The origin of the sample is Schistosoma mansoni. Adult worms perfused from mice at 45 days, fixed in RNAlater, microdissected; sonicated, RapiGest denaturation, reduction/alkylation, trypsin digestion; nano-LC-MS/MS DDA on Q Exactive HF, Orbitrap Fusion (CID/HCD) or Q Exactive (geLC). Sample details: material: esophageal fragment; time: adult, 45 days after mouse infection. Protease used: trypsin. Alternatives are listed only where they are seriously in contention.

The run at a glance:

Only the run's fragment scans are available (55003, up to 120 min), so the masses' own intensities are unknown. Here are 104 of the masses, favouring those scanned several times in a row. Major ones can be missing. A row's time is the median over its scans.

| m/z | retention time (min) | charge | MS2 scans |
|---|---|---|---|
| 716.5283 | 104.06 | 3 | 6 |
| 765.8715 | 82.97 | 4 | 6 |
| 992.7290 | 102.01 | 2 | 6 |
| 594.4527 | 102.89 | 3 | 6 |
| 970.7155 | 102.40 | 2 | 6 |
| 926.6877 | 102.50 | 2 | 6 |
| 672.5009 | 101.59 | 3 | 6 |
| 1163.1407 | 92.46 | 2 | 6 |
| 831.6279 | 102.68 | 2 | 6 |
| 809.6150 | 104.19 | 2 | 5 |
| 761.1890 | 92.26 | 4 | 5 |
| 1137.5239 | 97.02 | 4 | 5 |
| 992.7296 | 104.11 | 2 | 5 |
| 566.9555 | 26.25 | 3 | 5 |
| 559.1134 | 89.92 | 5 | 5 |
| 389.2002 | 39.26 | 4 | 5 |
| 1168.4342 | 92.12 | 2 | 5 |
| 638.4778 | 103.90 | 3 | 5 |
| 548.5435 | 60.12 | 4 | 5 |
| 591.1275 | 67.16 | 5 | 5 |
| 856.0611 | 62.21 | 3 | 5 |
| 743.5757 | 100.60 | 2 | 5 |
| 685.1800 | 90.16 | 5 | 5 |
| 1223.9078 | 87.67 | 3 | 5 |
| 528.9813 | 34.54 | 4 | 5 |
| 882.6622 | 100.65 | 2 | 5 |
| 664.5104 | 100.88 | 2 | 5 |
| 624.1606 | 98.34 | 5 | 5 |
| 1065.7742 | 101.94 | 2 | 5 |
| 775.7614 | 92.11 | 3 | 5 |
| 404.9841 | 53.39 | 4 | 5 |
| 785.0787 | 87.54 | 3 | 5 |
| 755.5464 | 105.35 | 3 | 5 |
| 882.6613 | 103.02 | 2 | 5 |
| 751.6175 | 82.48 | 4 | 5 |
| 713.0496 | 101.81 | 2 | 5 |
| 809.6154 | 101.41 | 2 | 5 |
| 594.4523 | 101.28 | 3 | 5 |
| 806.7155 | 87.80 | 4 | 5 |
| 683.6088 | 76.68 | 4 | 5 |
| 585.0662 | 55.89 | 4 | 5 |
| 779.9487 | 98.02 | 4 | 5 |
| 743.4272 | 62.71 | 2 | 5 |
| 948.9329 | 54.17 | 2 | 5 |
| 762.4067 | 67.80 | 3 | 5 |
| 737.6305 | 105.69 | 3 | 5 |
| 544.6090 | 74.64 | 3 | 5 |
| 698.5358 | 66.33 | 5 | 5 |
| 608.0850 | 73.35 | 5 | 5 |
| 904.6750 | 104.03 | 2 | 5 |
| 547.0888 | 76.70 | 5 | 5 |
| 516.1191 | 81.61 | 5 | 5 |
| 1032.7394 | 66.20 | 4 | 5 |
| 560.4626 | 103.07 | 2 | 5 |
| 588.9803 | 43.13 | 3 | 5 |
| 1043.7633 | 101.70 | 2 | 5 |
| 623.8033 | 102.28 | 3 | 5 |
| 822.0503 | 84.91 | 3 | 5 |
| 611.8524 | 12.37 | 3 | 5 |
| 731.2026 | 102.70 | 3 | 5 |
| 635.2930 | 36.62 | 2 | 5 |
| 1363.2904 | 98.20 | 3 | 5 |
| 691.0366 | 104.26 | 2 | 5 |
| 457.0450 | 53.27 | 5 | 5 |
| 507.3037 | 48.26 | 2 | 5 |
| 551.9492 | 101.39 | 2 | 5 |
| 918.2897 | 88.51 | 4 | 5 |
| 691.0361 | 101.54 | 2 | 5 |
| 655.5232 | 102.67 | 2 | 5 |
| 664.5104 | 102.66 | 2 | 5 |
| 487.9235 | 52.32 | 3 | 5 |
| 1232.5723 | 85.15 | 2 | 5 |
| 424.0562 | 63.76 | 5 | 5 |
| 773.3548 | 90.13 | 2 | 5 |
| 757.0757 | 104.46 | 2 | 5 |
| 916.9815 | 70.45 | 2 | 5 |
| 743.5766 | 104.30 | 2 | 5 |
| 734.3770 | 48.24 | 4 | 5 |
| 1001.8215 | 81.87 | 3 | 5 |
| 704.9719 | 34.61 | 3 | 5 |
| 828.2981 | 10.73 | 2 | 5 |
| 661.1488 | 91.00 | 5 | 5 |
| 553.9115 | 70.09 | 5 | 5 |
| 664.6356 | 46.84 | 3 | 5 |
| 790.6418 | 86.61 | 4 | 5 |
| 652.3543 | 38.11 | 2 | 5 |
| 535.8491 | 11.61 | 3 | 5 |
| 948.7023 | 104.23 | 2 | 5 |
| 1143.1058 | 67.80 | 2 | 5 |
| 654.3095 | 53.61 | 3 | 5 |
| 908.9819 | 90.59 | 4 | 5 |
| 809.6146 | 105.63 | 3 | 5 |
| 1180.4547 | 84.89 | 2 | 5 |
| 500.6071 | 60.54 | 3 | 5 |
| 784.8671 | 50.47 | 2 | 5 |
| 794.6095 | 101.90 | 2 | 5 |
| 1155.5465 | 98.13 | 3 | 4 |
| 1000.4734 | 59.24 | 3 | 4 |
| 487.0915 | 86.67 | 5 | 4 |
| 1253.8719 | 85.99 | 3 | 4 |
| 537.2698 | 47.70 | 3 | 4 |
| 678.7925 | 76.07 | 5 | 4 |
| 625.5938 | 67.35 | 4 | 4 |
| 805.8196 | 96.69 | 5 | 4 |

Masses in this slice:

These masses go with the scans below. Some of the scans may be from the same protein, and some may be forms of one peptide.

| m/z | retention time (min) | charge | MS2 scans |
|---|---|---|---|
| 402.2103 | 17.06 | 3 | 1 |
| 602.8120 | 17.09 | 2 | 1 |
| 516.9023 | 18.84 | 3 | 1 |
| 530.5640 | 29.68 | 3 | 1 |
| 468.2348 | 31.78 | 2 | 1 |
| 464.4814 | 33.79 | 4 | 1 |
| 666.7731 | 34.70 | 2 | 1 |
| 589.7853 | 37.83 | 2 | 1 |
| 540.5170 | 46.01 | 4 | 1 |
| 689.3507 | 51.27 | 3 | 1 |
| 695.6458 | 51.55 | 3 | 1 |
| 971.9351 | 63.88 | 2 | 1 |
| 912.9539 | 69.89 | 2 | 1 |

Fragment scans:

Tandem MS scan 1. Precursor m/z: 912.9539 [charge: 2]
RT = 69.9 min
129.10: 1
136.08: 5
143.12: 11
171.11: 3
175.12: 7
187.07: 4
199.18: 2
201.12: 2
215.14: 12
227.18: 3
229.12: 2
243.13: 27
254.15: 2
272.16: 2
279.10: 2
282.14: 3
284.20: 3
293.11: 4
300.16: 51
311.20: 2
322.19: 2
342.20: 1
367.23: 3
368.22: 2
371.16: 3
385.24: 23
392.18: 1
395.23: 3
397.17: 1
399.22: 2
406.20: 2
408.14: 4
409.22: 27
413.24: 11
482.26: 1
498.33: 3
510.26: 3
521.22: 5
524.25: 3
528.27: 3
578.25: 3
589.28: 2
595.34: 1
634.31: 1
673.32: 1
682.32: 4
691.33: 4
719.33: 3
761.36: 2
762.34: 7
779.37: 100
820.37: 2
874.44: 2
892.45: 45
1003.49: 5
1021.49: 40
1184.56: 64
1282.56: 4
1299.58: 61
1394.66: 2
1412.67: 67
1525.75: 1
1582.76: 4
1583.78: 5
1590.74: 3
Top candidate: LEGILDYELPSADSFR 99%
Peak assignments:
136.08: Imm-Y
143.12: internal GI-CO
171.11: internal GI
175.12: y1+
187.07: internal EG
199.18: internal IL-CO
201.12: internal LD-CO
215.14: a2+
227.18: internal IL
229.12: internal LD
243.13: b2+
272.16: a3+
279.10: internal DY
282.14: b3-H2O+
284.20: internal GIL
293.11: internal YE
300.16: b3+
322.19: y2+
342.20: internal ILD
371.16: internal PSAD
385.24: a4+
392.18: internal LDY
395.23: b4-H2O+
399.22: internal GILD
406.20: internal YEL
408.14: internal DYE
409.22: y3+
413.24: b4+
521.22: internal LDYE
524.25: y4+
682.32: y6+
761.36: y7-H2O+
762.34: y7-NH3+
779.37: y7+
874.44: y8-H2O+
892.45: y8+
1003.49: y9-H2O+
1021.49: y9+
1184.56: y10+
1282.56: y11-NH3+
1299.58: y11+
1394.66: y12-H2O+
1412.67: y12+
1525.75: y13+
1582.76: y14+

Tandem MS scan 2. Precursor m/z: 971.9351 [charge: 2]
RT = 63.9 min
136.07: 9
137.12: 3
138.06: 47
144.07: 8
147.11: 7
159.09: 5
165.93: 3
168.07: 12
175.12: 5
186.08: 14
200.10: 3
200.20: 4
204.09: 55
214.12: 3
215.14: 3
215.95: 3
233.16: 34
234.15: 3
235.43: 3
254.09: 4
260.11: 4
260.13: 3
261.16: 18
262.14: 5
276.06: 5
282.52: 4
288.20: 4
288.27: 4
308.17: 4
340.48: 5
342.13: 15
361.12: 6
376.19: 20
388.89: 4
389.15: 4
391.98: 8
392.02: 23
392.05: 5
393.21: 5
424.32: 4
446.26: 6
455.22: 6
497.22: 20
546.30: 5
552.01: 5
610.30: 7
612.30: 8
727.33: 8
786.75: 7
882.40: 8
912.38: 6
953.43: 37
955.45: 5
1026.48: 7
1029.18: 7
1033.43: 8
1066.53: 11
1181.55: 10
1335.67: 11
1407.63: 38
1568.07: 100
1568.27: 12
Top candidate: FIDC(cam)PEDIAFC(cam)EALDK 99%
Peak assignments:
147.11: y1+
233.16: a2+
261.16: b2+
262.14: y2+
342.13: internal PED
361.12: internal C(cam)EA
376.19: b3+
389.15: internal IDC(cam)
446.26: y4+
455.22: internal PEDI
882.40: y7+
953.43: y8+
1066.53: y9+
1181.55: y10+
1407.63: y12+

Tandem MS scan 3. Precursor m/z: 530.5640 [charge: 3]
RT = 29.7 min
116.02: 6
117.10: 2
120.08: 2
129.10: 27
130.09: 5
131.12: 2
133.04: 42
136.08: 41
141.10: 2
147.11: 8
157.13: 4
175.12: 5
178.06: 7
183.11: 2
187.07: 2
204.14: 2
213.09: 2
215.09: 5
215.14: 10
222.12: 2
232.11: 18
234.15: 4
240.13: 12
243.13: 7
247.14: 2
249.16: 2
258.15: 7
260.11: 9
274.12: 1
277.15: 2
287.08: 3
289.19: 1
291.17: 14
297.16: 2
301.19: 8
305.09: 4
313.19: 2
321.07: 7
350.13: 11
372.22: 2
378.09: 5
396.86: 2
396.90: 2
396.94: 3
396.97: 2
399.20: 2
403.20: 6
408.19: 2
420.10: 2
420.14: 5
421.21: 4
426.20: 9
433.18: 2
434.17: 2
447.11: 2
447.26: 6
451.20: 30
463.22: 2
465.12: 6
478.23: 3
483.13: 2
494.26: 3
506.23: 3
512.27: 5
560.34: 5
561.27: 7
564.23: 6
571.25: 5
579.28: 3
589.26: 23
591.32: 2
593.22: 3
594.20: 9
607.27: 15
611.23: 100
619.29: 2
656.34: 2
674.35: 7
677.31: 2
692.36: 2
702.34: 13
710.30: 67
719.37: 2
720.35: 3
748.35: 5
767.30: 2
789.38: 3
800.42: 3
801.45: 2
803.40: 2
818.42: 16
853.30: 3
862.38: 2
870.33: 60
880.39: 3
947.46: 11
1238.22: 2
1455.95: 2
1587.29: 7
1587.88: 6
Top candidate: EKGEYLC(cam)VC(cam)C(cam)GSK 99%
Peak assignments:
129.10: y1-H2O+
130.09: y1-NH3+
133.04: Imm-C(cam)
136.08: Imm-Y
147.11: y1+
187.07: internal GE
232.11: internal C(cam)V-CO
234.15: y2+
240.13: b2-H2O+
249.16: internal YL-CO
258.15: b2+
260.11: internal C(cam)V
274.12: internal LC(cam)
277.15: internal YL
287.08: internal C(cam)GS-H2O
291.17: y3+
297.16: b3-H2O+
305.09: internal C(cam)GS
321.07: internal C(cam)C(cam)
350.13: internal GEY
378.09: internal C(cam)C(cam)G
420.14: internal C(cam)VC(cam)
426.20: b4-H2O+
433.18: y4-H2O+
434.17: y4-NH3+
451.20: y4+
463.22: internal GEYL
465.12: internal C(cam)C(cam)GS
478.23: internal KGEY
579.28: a5+
589.26: b5-H2O+
593.22: y5-H2O+
594.20: y5-NH3+
607.27: b5+
611.23: y5+
692.36: a6+
702.34: b6-H2O+
710.30: y6+
720.35: b6+
853.30: y7-NH3+
862.38: b7-H2O+
870.33: y7+
880.39: b7+

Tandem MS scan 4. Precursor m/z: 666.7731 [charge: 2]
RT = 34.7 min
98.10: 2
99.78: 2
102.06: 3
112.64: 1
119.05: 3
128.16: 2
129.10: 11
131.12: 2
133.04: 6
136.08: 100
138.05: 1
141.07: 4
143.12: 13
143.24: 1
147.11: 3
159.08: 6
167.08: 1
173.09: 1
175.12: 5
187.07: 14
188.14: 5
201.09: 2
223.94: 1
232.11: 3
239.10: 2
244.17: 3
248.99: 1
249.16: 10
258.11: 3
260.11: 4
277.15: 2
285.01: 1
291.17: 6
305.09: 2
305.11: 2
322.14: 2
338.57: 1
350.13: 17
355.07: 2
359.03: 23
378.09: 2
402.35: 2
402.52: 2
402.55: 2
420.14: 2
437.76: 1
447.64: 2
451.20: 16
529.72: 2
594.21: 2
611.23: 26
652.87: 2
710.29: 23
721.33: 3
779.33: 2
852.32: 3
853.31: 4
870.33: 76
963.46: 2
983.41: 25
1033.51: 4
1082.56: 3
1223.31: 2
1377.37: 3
Against scan 3, the neutral mass is about 257.14 Da lighter. The peaks in common include scan 3's y1+, y3+, y4+, y5+, y6+ and y7+. Shifted by that mass: that scan's b5+ to 350.13 (b3+ here).
Top candidate: GEYLC(cam)VC(cam)C(cam)GSK 99%
Peak assignments:
102.06: Imm-E
129.10: y1-H2O+
133.04: Imm-C(cam)
136.08: Imm-Y
147.11: y1+
159.08: a2+
187.07: b2+
232.11: internal C(cam)V-CO
249.16: internal YL-CO
260.11: internal C(cam)V
277.15: internal YL
291.17: y3+
305.09: internal C(cam)GS
322.14: a3+
350.13: b3+
378.09: internal C(cam)C(cam)G
420.14: internal C(cam)VC(cam)
451.20: y4+
594.21: y5-NH3+
611.23: y5+
710.29: y6+
852.32: y7-H2O+
853.31: y7-NH3+
870.33: y7+
983.41: y8+

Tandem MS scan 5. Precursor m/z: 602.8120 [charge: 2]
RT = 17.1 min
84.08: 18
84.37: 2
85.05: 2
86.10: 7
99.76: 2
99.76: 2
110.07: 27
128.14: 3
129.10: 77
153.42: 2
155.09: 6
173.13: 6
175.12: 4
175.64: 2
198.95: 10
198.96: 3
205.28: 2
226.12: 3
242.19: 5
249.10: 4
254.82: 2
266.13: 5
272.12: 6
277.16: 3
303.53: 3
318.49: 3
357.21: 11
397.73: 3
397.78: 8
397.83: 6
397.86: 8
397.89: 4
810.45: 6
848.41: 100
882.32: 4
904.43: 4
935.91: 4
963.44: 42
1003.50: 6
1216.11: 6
Top candidate: IKDPSSTETAR 90%
Peak assignments:
84.08: Imm-K-NH3
86.10: Imm-L/I
175.12: y1+
242.19: b2+
272.12: internal PSS
357.21: b3+
848.41: y8+
963.44: y9+

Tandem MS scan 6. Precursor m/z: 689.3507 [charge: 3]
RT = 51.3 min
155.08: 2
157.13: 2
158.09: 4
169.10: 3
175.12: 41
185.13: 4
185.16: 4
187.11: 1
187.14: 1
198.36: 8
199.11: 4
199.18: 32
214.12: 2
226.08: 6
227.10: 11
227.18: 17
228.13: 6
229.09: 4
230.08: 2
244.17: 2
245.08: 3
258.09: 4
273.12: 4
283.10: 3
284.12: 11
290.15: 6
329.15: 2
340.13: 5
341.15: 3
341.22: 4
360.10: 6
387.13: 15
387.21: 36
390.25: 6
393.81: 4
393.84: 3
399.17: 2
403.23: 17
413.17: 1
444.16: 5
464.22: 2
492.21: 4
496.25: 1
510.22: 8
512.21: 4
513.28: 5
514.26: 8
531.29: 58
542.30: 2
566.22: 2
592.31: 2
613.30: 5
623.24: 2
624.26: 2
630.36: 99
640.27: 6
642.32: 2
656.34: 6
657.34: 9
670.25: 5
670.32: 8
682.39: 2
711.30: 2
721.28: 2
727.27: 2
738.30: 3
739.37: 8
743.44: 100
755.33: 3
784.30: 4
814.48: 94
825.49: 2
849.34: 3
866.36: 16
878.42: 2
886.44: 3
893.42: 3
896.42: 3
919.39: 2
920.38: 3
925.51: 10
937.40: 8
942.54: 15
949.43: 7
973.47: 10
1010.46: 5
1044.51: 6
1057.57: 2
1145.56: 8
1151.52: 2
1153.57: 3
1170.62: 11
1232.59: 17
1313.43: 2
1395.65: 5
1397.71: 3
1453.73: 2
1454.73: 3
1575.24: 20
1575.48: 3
Top candidate: LIC(cam)PEGPEGGNQALVQIDR 99%
Peak assignments:
155.08: internal GP
157.13: internal AL-CO
158.09: y1-NH3+
175.12: y1+
185.13: internal AL
199.11: internal PE-CO
199.18: a2+
227.10: internal PE
227.18: b2+
228.13: internal VQ
229.09: internal GGN
258.09: internal C(cam)P
273.12: y2-NH3+
284.12: internal PEG
290.15: y2+
341.15: internal GPEG
341.22: internal LVQ
387.13: internal C(cam)PE
387.21: b3+
403.23: y3+
413.17: internal EGPE
444.16: internal C(cam)PEG
510.22: internal PEGPE
513.28: y4-H2O+
514.26: y4-NH3+
531.29: y4+
613.30: b5+
630.36: y5+
642.32: a6+
670.32: b6+
743.44: y6+
814.48: y7+
896.42: b8+
925.51: y8-NH3+
942.54: y8+
1010.46: b10+
1170.62: y11+
1453.73: y14+
1454.73: y14+ M+1

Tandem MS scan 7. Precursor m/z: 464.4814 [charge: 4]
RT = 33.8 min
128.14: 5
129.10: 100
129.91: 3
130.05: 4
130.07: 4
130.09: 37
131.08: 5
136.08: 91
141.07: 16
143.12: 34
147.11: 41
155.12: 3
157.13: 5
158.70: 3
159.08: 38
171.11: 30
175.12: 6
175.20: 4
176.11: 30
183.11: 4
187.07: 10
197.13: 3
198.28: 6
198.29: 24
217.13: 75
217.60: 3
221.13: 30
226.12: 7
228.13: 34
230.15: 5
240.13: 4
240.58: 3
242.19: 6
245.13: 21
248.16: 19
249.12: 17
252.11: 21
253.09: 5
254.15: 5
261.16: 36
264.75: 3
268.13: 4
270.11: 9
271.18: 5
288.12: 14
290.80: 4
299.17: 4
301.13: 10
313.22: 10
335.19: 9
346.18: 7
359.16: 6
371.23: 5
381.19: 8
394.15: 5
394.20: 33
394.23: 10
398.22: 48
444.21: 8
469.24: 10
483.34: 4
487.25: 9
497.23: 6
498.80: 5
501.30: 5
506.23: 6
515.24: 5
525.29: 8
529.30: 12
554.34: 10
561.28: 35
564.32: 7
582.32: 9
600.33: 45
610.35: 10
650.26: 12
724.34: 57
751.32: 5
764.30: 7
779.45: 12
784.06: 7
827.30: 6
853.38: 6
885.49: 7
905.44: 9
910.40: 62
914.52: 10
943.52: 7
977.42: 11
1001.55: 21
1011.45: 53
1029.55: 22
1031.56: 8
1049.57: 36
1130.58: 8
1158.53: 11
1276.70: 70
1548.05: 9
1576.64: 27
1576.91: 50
Top candidate: LKGTEAPFTGEYYHNK 99%
Peak assignments:
129.10: y1-H2O+
130.09: y1-NH3+
131.08: y2++
136.08: Imm-Y
147.11: y1+
242.19: b2+
261.16: y2+
270.11: internal GTE-H2O
288.12: internal GTE
346.18: internal PFT
359.16: internal GTEA
381.19: y3-NH3+
398.22: y3+
497.23: y8-H2O++
501.30: a5+
506.23: y8++
529.30: b5+
561.28: y4+
582.32: b6-H2O+
600.33: b6+
724.34: y5+
853.38: y6+
910.40: y7+
1011.45: y8+
1158.53: y9+
Probably mixed in: LGGLAVRPQYSTK, charge 3, m/z 463.93; its peaks: b2+ 171.11, b3+ 228.13, y2+ 248.16, y3+ 335.19, y9+ 1049.57, y12+ 1276.70

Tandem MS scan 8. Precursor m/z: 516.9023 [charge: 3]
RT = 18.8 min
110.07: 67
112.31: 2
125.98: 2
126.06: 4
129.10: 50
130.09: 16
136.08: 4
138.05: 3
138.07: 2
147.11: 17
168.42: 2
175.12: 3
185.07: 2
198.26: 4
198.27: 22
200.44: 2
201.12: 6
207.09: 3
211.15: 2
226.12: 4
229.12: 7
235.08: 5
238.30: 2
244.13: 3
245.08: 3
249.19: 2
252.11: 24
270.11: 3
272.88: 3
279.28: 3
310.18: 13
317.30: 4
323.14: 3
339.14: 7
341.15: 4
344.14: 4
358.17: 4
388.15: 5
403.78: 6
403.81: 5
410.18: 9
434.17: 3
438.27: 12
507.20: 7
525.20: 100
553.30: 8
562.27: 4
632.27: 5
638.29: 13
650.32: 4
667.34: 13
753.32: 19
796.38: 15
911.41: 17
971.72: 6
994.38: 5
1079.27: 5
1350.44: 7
Top candidate: HNSADLDENDKYK 99%
Peak assignments:
110.07: Imm-H
129.10: y1-H2O+
130.09: y1-NH3+
136.08: Imm-Y
147.11: y1+
201.12: internal DL-CO
229.12: internal DL
235.08: b2-NH3+
244.13: internal DK
245.08: internal DE
252.11: b2+
310.18: y2+
339.14: b3+
344.14: internal DLD
358.17: internal NDK
388.15: internal NSAD
410.18: b4+
438.27: y3+
507.20: b5-H2O+
525.20: b5+
553.30: y4+
638.29: b6+
650.32: y5-NH3+
667.34: y5+
753.32: b7+
796.38: y6+
911.41: y7+

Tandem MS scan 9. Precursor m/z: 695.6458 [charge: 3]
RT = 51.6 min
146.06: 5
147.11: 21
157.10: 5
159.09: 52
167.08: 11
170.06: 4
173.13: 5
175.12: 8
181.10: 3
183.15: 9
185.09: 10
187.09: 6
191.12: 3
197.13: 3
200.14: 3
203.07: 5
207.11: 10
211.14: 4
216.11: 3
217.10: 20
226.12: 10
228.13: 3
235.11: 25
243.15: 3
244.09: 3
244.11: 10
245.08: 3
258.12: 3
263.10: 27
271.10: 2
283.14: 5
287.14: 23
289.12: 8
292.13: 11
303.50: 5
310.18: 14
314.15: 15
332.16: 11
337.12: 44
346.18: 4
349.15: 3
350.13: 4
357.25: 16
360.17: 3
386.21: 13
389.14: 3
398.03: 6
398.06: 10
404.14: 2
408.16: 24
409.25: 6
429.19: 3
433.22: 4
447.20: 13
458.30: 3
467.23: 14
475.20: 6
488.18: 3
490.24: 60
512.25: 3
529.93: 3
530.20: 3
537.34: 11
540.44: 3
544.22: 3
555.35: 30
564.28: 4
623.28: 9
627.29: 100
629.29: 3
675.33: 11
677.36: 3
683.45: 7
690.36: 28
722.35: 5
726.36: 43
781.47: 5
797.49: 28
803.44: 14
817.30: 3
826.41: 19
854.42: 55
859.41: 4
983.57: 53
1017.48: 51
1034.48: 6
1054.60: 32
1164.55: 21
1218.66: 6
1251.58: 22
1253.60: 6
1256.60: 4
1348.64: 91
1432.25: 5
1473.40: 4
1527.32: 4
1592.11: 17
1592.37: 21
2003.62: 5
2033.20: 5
Top candidate: FDSGSGWPSFYQVHGSNGR 99%
Peak assignments:
157.10: internal PS-CO
159.09: Imm-W
167.08: internal PS-H2O
175.12: y1+
185.09: internal PS
200.14: internal QV-CO
203.07: internal DS
216.11: internal GW-CO
228.13: internal QV
235.11: a2+
244.11: internal GW
263.10: b2+
289.12: internal SGSG
292.13: internal YQ
314.15: y6++
332.16: internal PSF
346.18: y3+
350.13: b3+
389.14: b4-H2O+
433.22: y4+
490.24: y5+
623.28: internal PSFYQ
627.29: y6+
722.35: internal PSFYQV
726.36: y7+
854.42: y8+
1017.48: y9+
1164.55: y10+
1251.58: y11+
1348.64: y12+

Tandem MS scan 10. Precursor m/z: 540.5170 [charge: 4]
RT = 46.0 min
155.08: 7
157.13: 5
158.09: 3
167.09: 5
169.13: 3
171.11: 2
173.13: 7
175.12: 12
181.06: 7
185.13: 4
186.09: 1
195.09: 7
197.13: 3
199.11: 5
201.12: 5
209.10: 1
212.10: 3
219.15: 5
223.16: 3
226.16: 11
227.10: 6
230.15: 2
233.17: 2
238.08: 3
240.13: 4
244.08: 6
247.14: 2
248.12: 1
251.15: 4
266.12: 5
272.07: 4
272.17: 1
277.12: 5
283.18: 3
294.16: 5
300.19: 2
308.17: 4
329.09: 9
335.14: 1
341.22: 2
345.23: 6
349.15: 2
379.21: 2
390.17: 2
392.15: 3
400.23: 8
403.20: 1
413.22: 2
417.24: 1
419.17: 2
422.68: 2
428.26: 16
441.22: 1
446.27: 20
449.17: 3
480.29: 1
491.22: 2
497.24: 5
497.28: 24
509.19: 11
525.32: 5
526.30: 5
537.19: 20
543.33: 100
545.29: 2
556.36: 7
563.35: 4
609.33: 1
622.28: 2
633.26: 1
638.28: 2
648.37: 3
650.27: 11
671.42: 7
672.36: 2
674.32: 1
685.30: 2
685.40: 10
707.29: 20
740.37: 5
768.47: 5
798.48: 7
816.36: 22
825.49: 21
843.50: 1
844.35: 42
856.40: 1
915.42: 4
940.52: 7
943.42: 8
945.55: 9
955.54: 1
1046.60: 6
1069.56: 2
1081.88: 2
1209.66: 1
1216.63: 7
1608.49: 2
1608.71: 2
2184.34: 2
Top candidate: (pyro)-QC(cam)GAHLGHVFEDGPKPTGLR 99%
Peak assignments:
158.09: y1-NH3+
167.09: internal GH-CO
171.11: internal LG
175.12: y1+
195.09: internal GH
199.11: internal PT
209.10: internal AH
219.15: internal VF-CO
223.16: internal HL-CO
226.16: internal PK
244.08: a2+
247.14: internal VF
251.15: internal HL
266.12: internal GAH
272.07: b2+
272.17: y5++
277.12: internal FE
283.18: internal GPK
294.16: internal GHV
308.17: internal HLG
329.09: b3+
345.23: y3+
379.21: internal GAHL
392.15: internal FED
422.68: b8++
428.26: y4-H2O+
446.27: y4+
449.17: internal FEDG
491.22: internal VFED
509.19: a5+
525.32: y5-H2O+
526.30: y5-NH3+
537.19: b5+
543.33: y5+
622.28: a6+
650.27: b6+
671.42: y6+
707.29: b7+
768.47: y7+
816.36: a8+
825.49: y8+
844.35: b8+
915.42: a9+
940.52: y9+
943.42: b9+
1069.56: y10+
1216.63: y11+
Probably mixed in: IAPEYTFIEKPVGR, charge 3, m/z 540.63; its peaks: b2+ 185.13, y5+ 556.36, y6+ 685.40, y7+ 798.48, y8+ 945.55, y9+ 1046.60, y10+ 1209.66

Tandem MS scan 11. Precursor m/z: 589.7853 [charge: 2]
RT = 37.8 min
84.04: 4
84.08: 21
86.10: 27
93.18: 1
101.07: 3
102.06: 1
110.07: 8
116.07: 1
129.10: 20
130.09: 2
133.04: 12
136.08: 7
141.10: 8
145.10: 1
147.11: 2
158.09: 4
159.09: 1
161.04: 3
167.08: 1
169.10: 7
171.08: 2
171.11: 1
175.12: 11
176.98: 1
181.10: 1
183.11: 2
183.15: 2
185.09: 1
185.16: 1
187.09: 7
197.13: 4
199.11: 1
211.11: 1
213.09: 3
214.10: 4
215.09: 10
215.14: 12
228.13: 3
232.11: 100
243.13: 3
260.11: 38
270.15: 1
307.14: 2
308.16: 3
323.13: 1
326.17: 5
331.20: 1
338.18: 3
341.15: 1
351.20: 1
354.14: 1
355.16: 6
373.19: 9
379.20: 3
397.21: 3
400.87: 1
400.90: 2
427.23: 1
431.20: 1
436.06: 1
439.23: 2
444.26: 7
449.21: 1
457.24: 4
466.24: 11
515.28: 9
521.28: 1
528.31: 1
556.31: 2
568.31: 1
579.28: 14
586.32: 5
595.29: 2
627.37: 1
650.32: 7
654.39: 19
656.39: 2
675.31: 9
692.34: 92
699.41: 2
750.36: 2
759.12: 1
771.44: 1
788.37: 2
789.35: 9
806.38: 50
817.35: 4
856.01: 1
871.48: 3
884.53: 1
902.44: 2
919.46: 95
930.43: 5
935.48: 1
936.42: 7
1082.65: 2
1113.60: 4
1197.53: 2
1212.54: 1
Top candidate: C(cam)VLNPEQYR 99%
Peak assignments:
84.04: Imm-E-H2O
86.10: Imm-L/I
101.07: Imm-Q
102.06: Imm-E
133.04: a1+
136.08: Imm-Y
158.09: y1-NH3+
175.12: y1+
228.13: internal LN
232.11: a2+
260.11: b2+
323.13: internal NPE-H2O
338.18: y2+
341.15: internal NPE
355.16: internal PEQ
373.19: b3+
449.21: y3-NH3+
466.24: y3+
595.29: y4+
675.31: y5-NH3+
692.34: y5+
788.37: y6-H2O+
789.35: y6-NH3+
806.38: y6+
902.44: y7-NH3+
919.46: y7+
Probably mixed in: DNKVVVPPDYGNTATKPIPATR, charge 4, m/z 589.07; its peaks: y4+ 444.26, b4+ 457.24, b5+ 556.31, y6+ 654.39

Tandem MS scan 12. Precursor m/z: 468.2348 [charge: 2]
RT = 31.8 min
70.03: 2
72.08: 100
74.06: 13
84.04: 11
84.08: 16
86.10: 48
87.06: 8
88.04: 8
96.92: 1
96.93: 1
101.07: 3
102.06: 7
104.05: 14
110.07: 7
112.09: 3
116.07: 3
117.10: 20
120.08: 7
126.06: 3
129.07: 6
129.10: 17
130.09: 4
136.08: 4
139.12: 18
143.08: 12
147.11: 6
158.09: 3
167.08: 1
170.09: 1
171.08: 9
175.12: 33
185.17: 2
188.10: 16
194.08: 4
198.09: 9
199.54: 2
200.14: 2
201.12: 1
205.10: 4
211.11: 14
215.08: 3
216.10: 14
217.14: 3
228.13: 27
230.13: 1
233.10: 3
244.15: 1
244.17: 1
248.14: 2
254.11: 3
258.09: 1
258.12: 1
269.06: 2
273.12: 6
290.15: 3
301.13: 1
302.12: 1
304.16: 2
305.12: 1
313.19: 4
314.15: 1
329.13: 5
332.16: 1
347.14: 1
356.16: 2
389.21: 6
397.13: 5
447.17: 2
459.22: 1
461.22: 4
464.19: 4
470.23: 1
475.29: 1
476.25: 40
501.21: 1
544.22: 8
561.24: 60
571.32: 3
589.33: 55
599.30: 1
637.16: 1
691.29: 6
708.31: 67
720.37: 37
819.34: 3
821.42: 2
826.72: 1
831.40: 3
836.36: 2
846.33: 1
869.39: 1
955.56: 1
Top candidate: NTMLSVDR 99%
Peak assignments:
72.08: Imm-V
74.06: Imm-T
86.10: Imm-L/I
87.06: a1+
88.04: Imm-D
104.05: Imm-M
112.09: Imm-R-NH3
158.09: y1-NH3+
175.12: y1+
188.10: a2+
198.09: b2-H2O+
201.12: internal LS
205.10: internal TM-CO
215.08: internal TM-H2O
216.10: b2+
233.10: internal TM
273.12: y2-NH3+
290.15: y2+
314.15: internal MLS-H2O
329.13: b3-H2O+
332.16: internal MLS
347.14: b3+
389.21: y3+
459.22: y4-NH3+
476.25: y4+
571.32: y5-H2O+
589.33: y5+
720.37: y6+
821.42: y7+

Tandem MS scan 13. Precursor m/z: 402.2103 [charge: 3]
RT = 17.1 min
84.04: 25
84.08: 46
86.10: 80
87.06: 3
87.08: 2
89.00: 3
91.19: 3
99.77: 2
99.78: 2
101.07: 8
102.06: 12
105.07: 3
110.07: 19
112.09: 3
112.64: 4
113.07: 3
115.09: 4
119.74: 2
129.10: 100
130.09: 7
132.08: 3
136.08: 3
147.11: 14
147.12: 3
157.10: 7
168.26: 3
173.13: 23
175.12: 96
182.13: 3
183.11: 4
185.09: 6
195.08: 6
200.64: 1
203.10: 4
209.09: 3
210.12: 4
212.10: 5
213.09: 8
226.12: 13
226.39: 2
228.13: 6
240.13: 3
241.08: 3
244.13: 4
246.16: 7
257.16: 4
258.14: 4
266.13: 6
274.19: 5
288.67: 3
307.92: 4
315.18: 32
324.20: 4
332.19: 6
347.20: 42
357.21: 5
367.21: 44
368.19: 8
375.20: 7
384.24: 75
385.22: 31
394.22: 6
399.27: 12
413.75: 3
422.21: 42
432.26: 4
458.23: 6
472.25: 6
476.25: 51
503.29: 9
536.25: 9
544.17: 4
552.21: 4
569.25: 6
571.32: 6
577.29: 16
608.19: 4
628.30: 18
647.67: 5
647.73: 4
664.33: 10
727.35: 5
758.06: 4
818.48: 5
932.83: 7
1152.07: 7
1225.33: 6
Top candidate: IKDPSSTETAR 99%
Peak assignments:
84.04: Imm-E-H2O
84.08: Imm-K-NH3
86.10: Imm-L/I
102.06: Imm-E
112.09: Imm-R-NH3
175.12: y1+
246.16: y2+
347.20: y3+
357.21: b3+
458.23: y4-H2O+
476.25: y4+
577.29: y5+
664.33: y6+

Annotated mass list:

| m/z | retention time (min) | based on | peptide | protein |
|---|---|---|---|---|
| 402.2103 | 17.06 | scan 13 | IKDPSSTETAR | Pre-mRNA-splicing factor SYF2 (G4VCS4) |
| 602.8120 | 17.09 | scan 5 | IKDPSSTETAR | Pre-mRNA-splicing factor SYF2 (G4VCS4) |
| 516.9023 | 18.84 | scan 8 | HNSADLDENDKYK | Pre-mRNA-splicing factor SYF2 (G4VCS4) |
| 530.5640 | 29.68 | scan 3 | EKGEYLC(cam)VC(cam)C(cam)GSK | Peptide-methionine (R)-S-oxide reductase (A0A3Q0KSP6) |
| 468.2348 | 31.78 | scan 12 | NTMLSVDR | Protein-L-isoaspartate O-methyltransferase (A0A3Q0KGC9) |
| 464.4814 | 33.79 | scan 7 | LKGTEAPFTGEYYHNK | Peptide-methionine (R)-S-oxide reductase (A0A3Q0KSP6) |
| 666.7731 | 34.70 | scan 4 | GEYLC(cam)VC(cam)C(cam)GSK | Peptide-methionine (R)-S-oxide reductase (A0A3Q0KSP6) |
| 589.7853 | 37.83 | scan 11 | C(cam)VLNPEQYR | Peptide-methionine (R)-S-oxide reductase (A0A3Q0KSP6) |
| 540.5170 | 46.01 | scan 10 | (pyro)-QC(cam)GAHLGHVFEDGPKPTGLR | Peptide-methionine (R)-S-oxide reductase (A0A3Q0KSP6) |
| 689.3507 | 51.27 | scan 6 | LIC(cam)PEGPEGGNQALVQIDR | Protein-L-isoaspartate O-methyltransferase (A0A3Q0KGC9) |
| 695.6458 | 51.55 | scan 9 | FDSGSGWPSFYQVHGSNGR | Peptide-methionine (R)-S-oxide reductase (A0A3Q0KSP6) |
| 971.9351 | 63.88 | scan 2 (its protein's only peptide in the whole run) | FIDC(cam)PEDIAFC(cam)EALDK | MIF4G domain-containing protein (A0A3Q0KQJ0) (rests on one peptide) |
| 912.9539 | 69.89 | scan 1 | LEGILDYELPSADSFR | Pre-mRNA-splicing factor SYF2 (G4VCS4) |

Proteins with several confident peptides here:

- Scans 1, 5, 8 and 13: 3 peptides of Pre-mRNA-splicing factor SYF2 (G4VCS4). These scans cover residues 153-163, 173-188 and 211-223 of its 296 residues.
- Scans 3, 4, 7, 9, 10 and 11: 6 peptides of Peptide-methionine (R)-S-oxide reductase (A0A3Q0KSP6). These scans cover residues 29-37, 41-69, 77-95 and 121-140 of its 154 residues.
- Scans 6 and 12: 2 peptides of Protein-L-isoaspartate O-methyltransferase (A0A3Q0KGC9). These scans cover residues 30-37 and 187-205 of its 275 residues.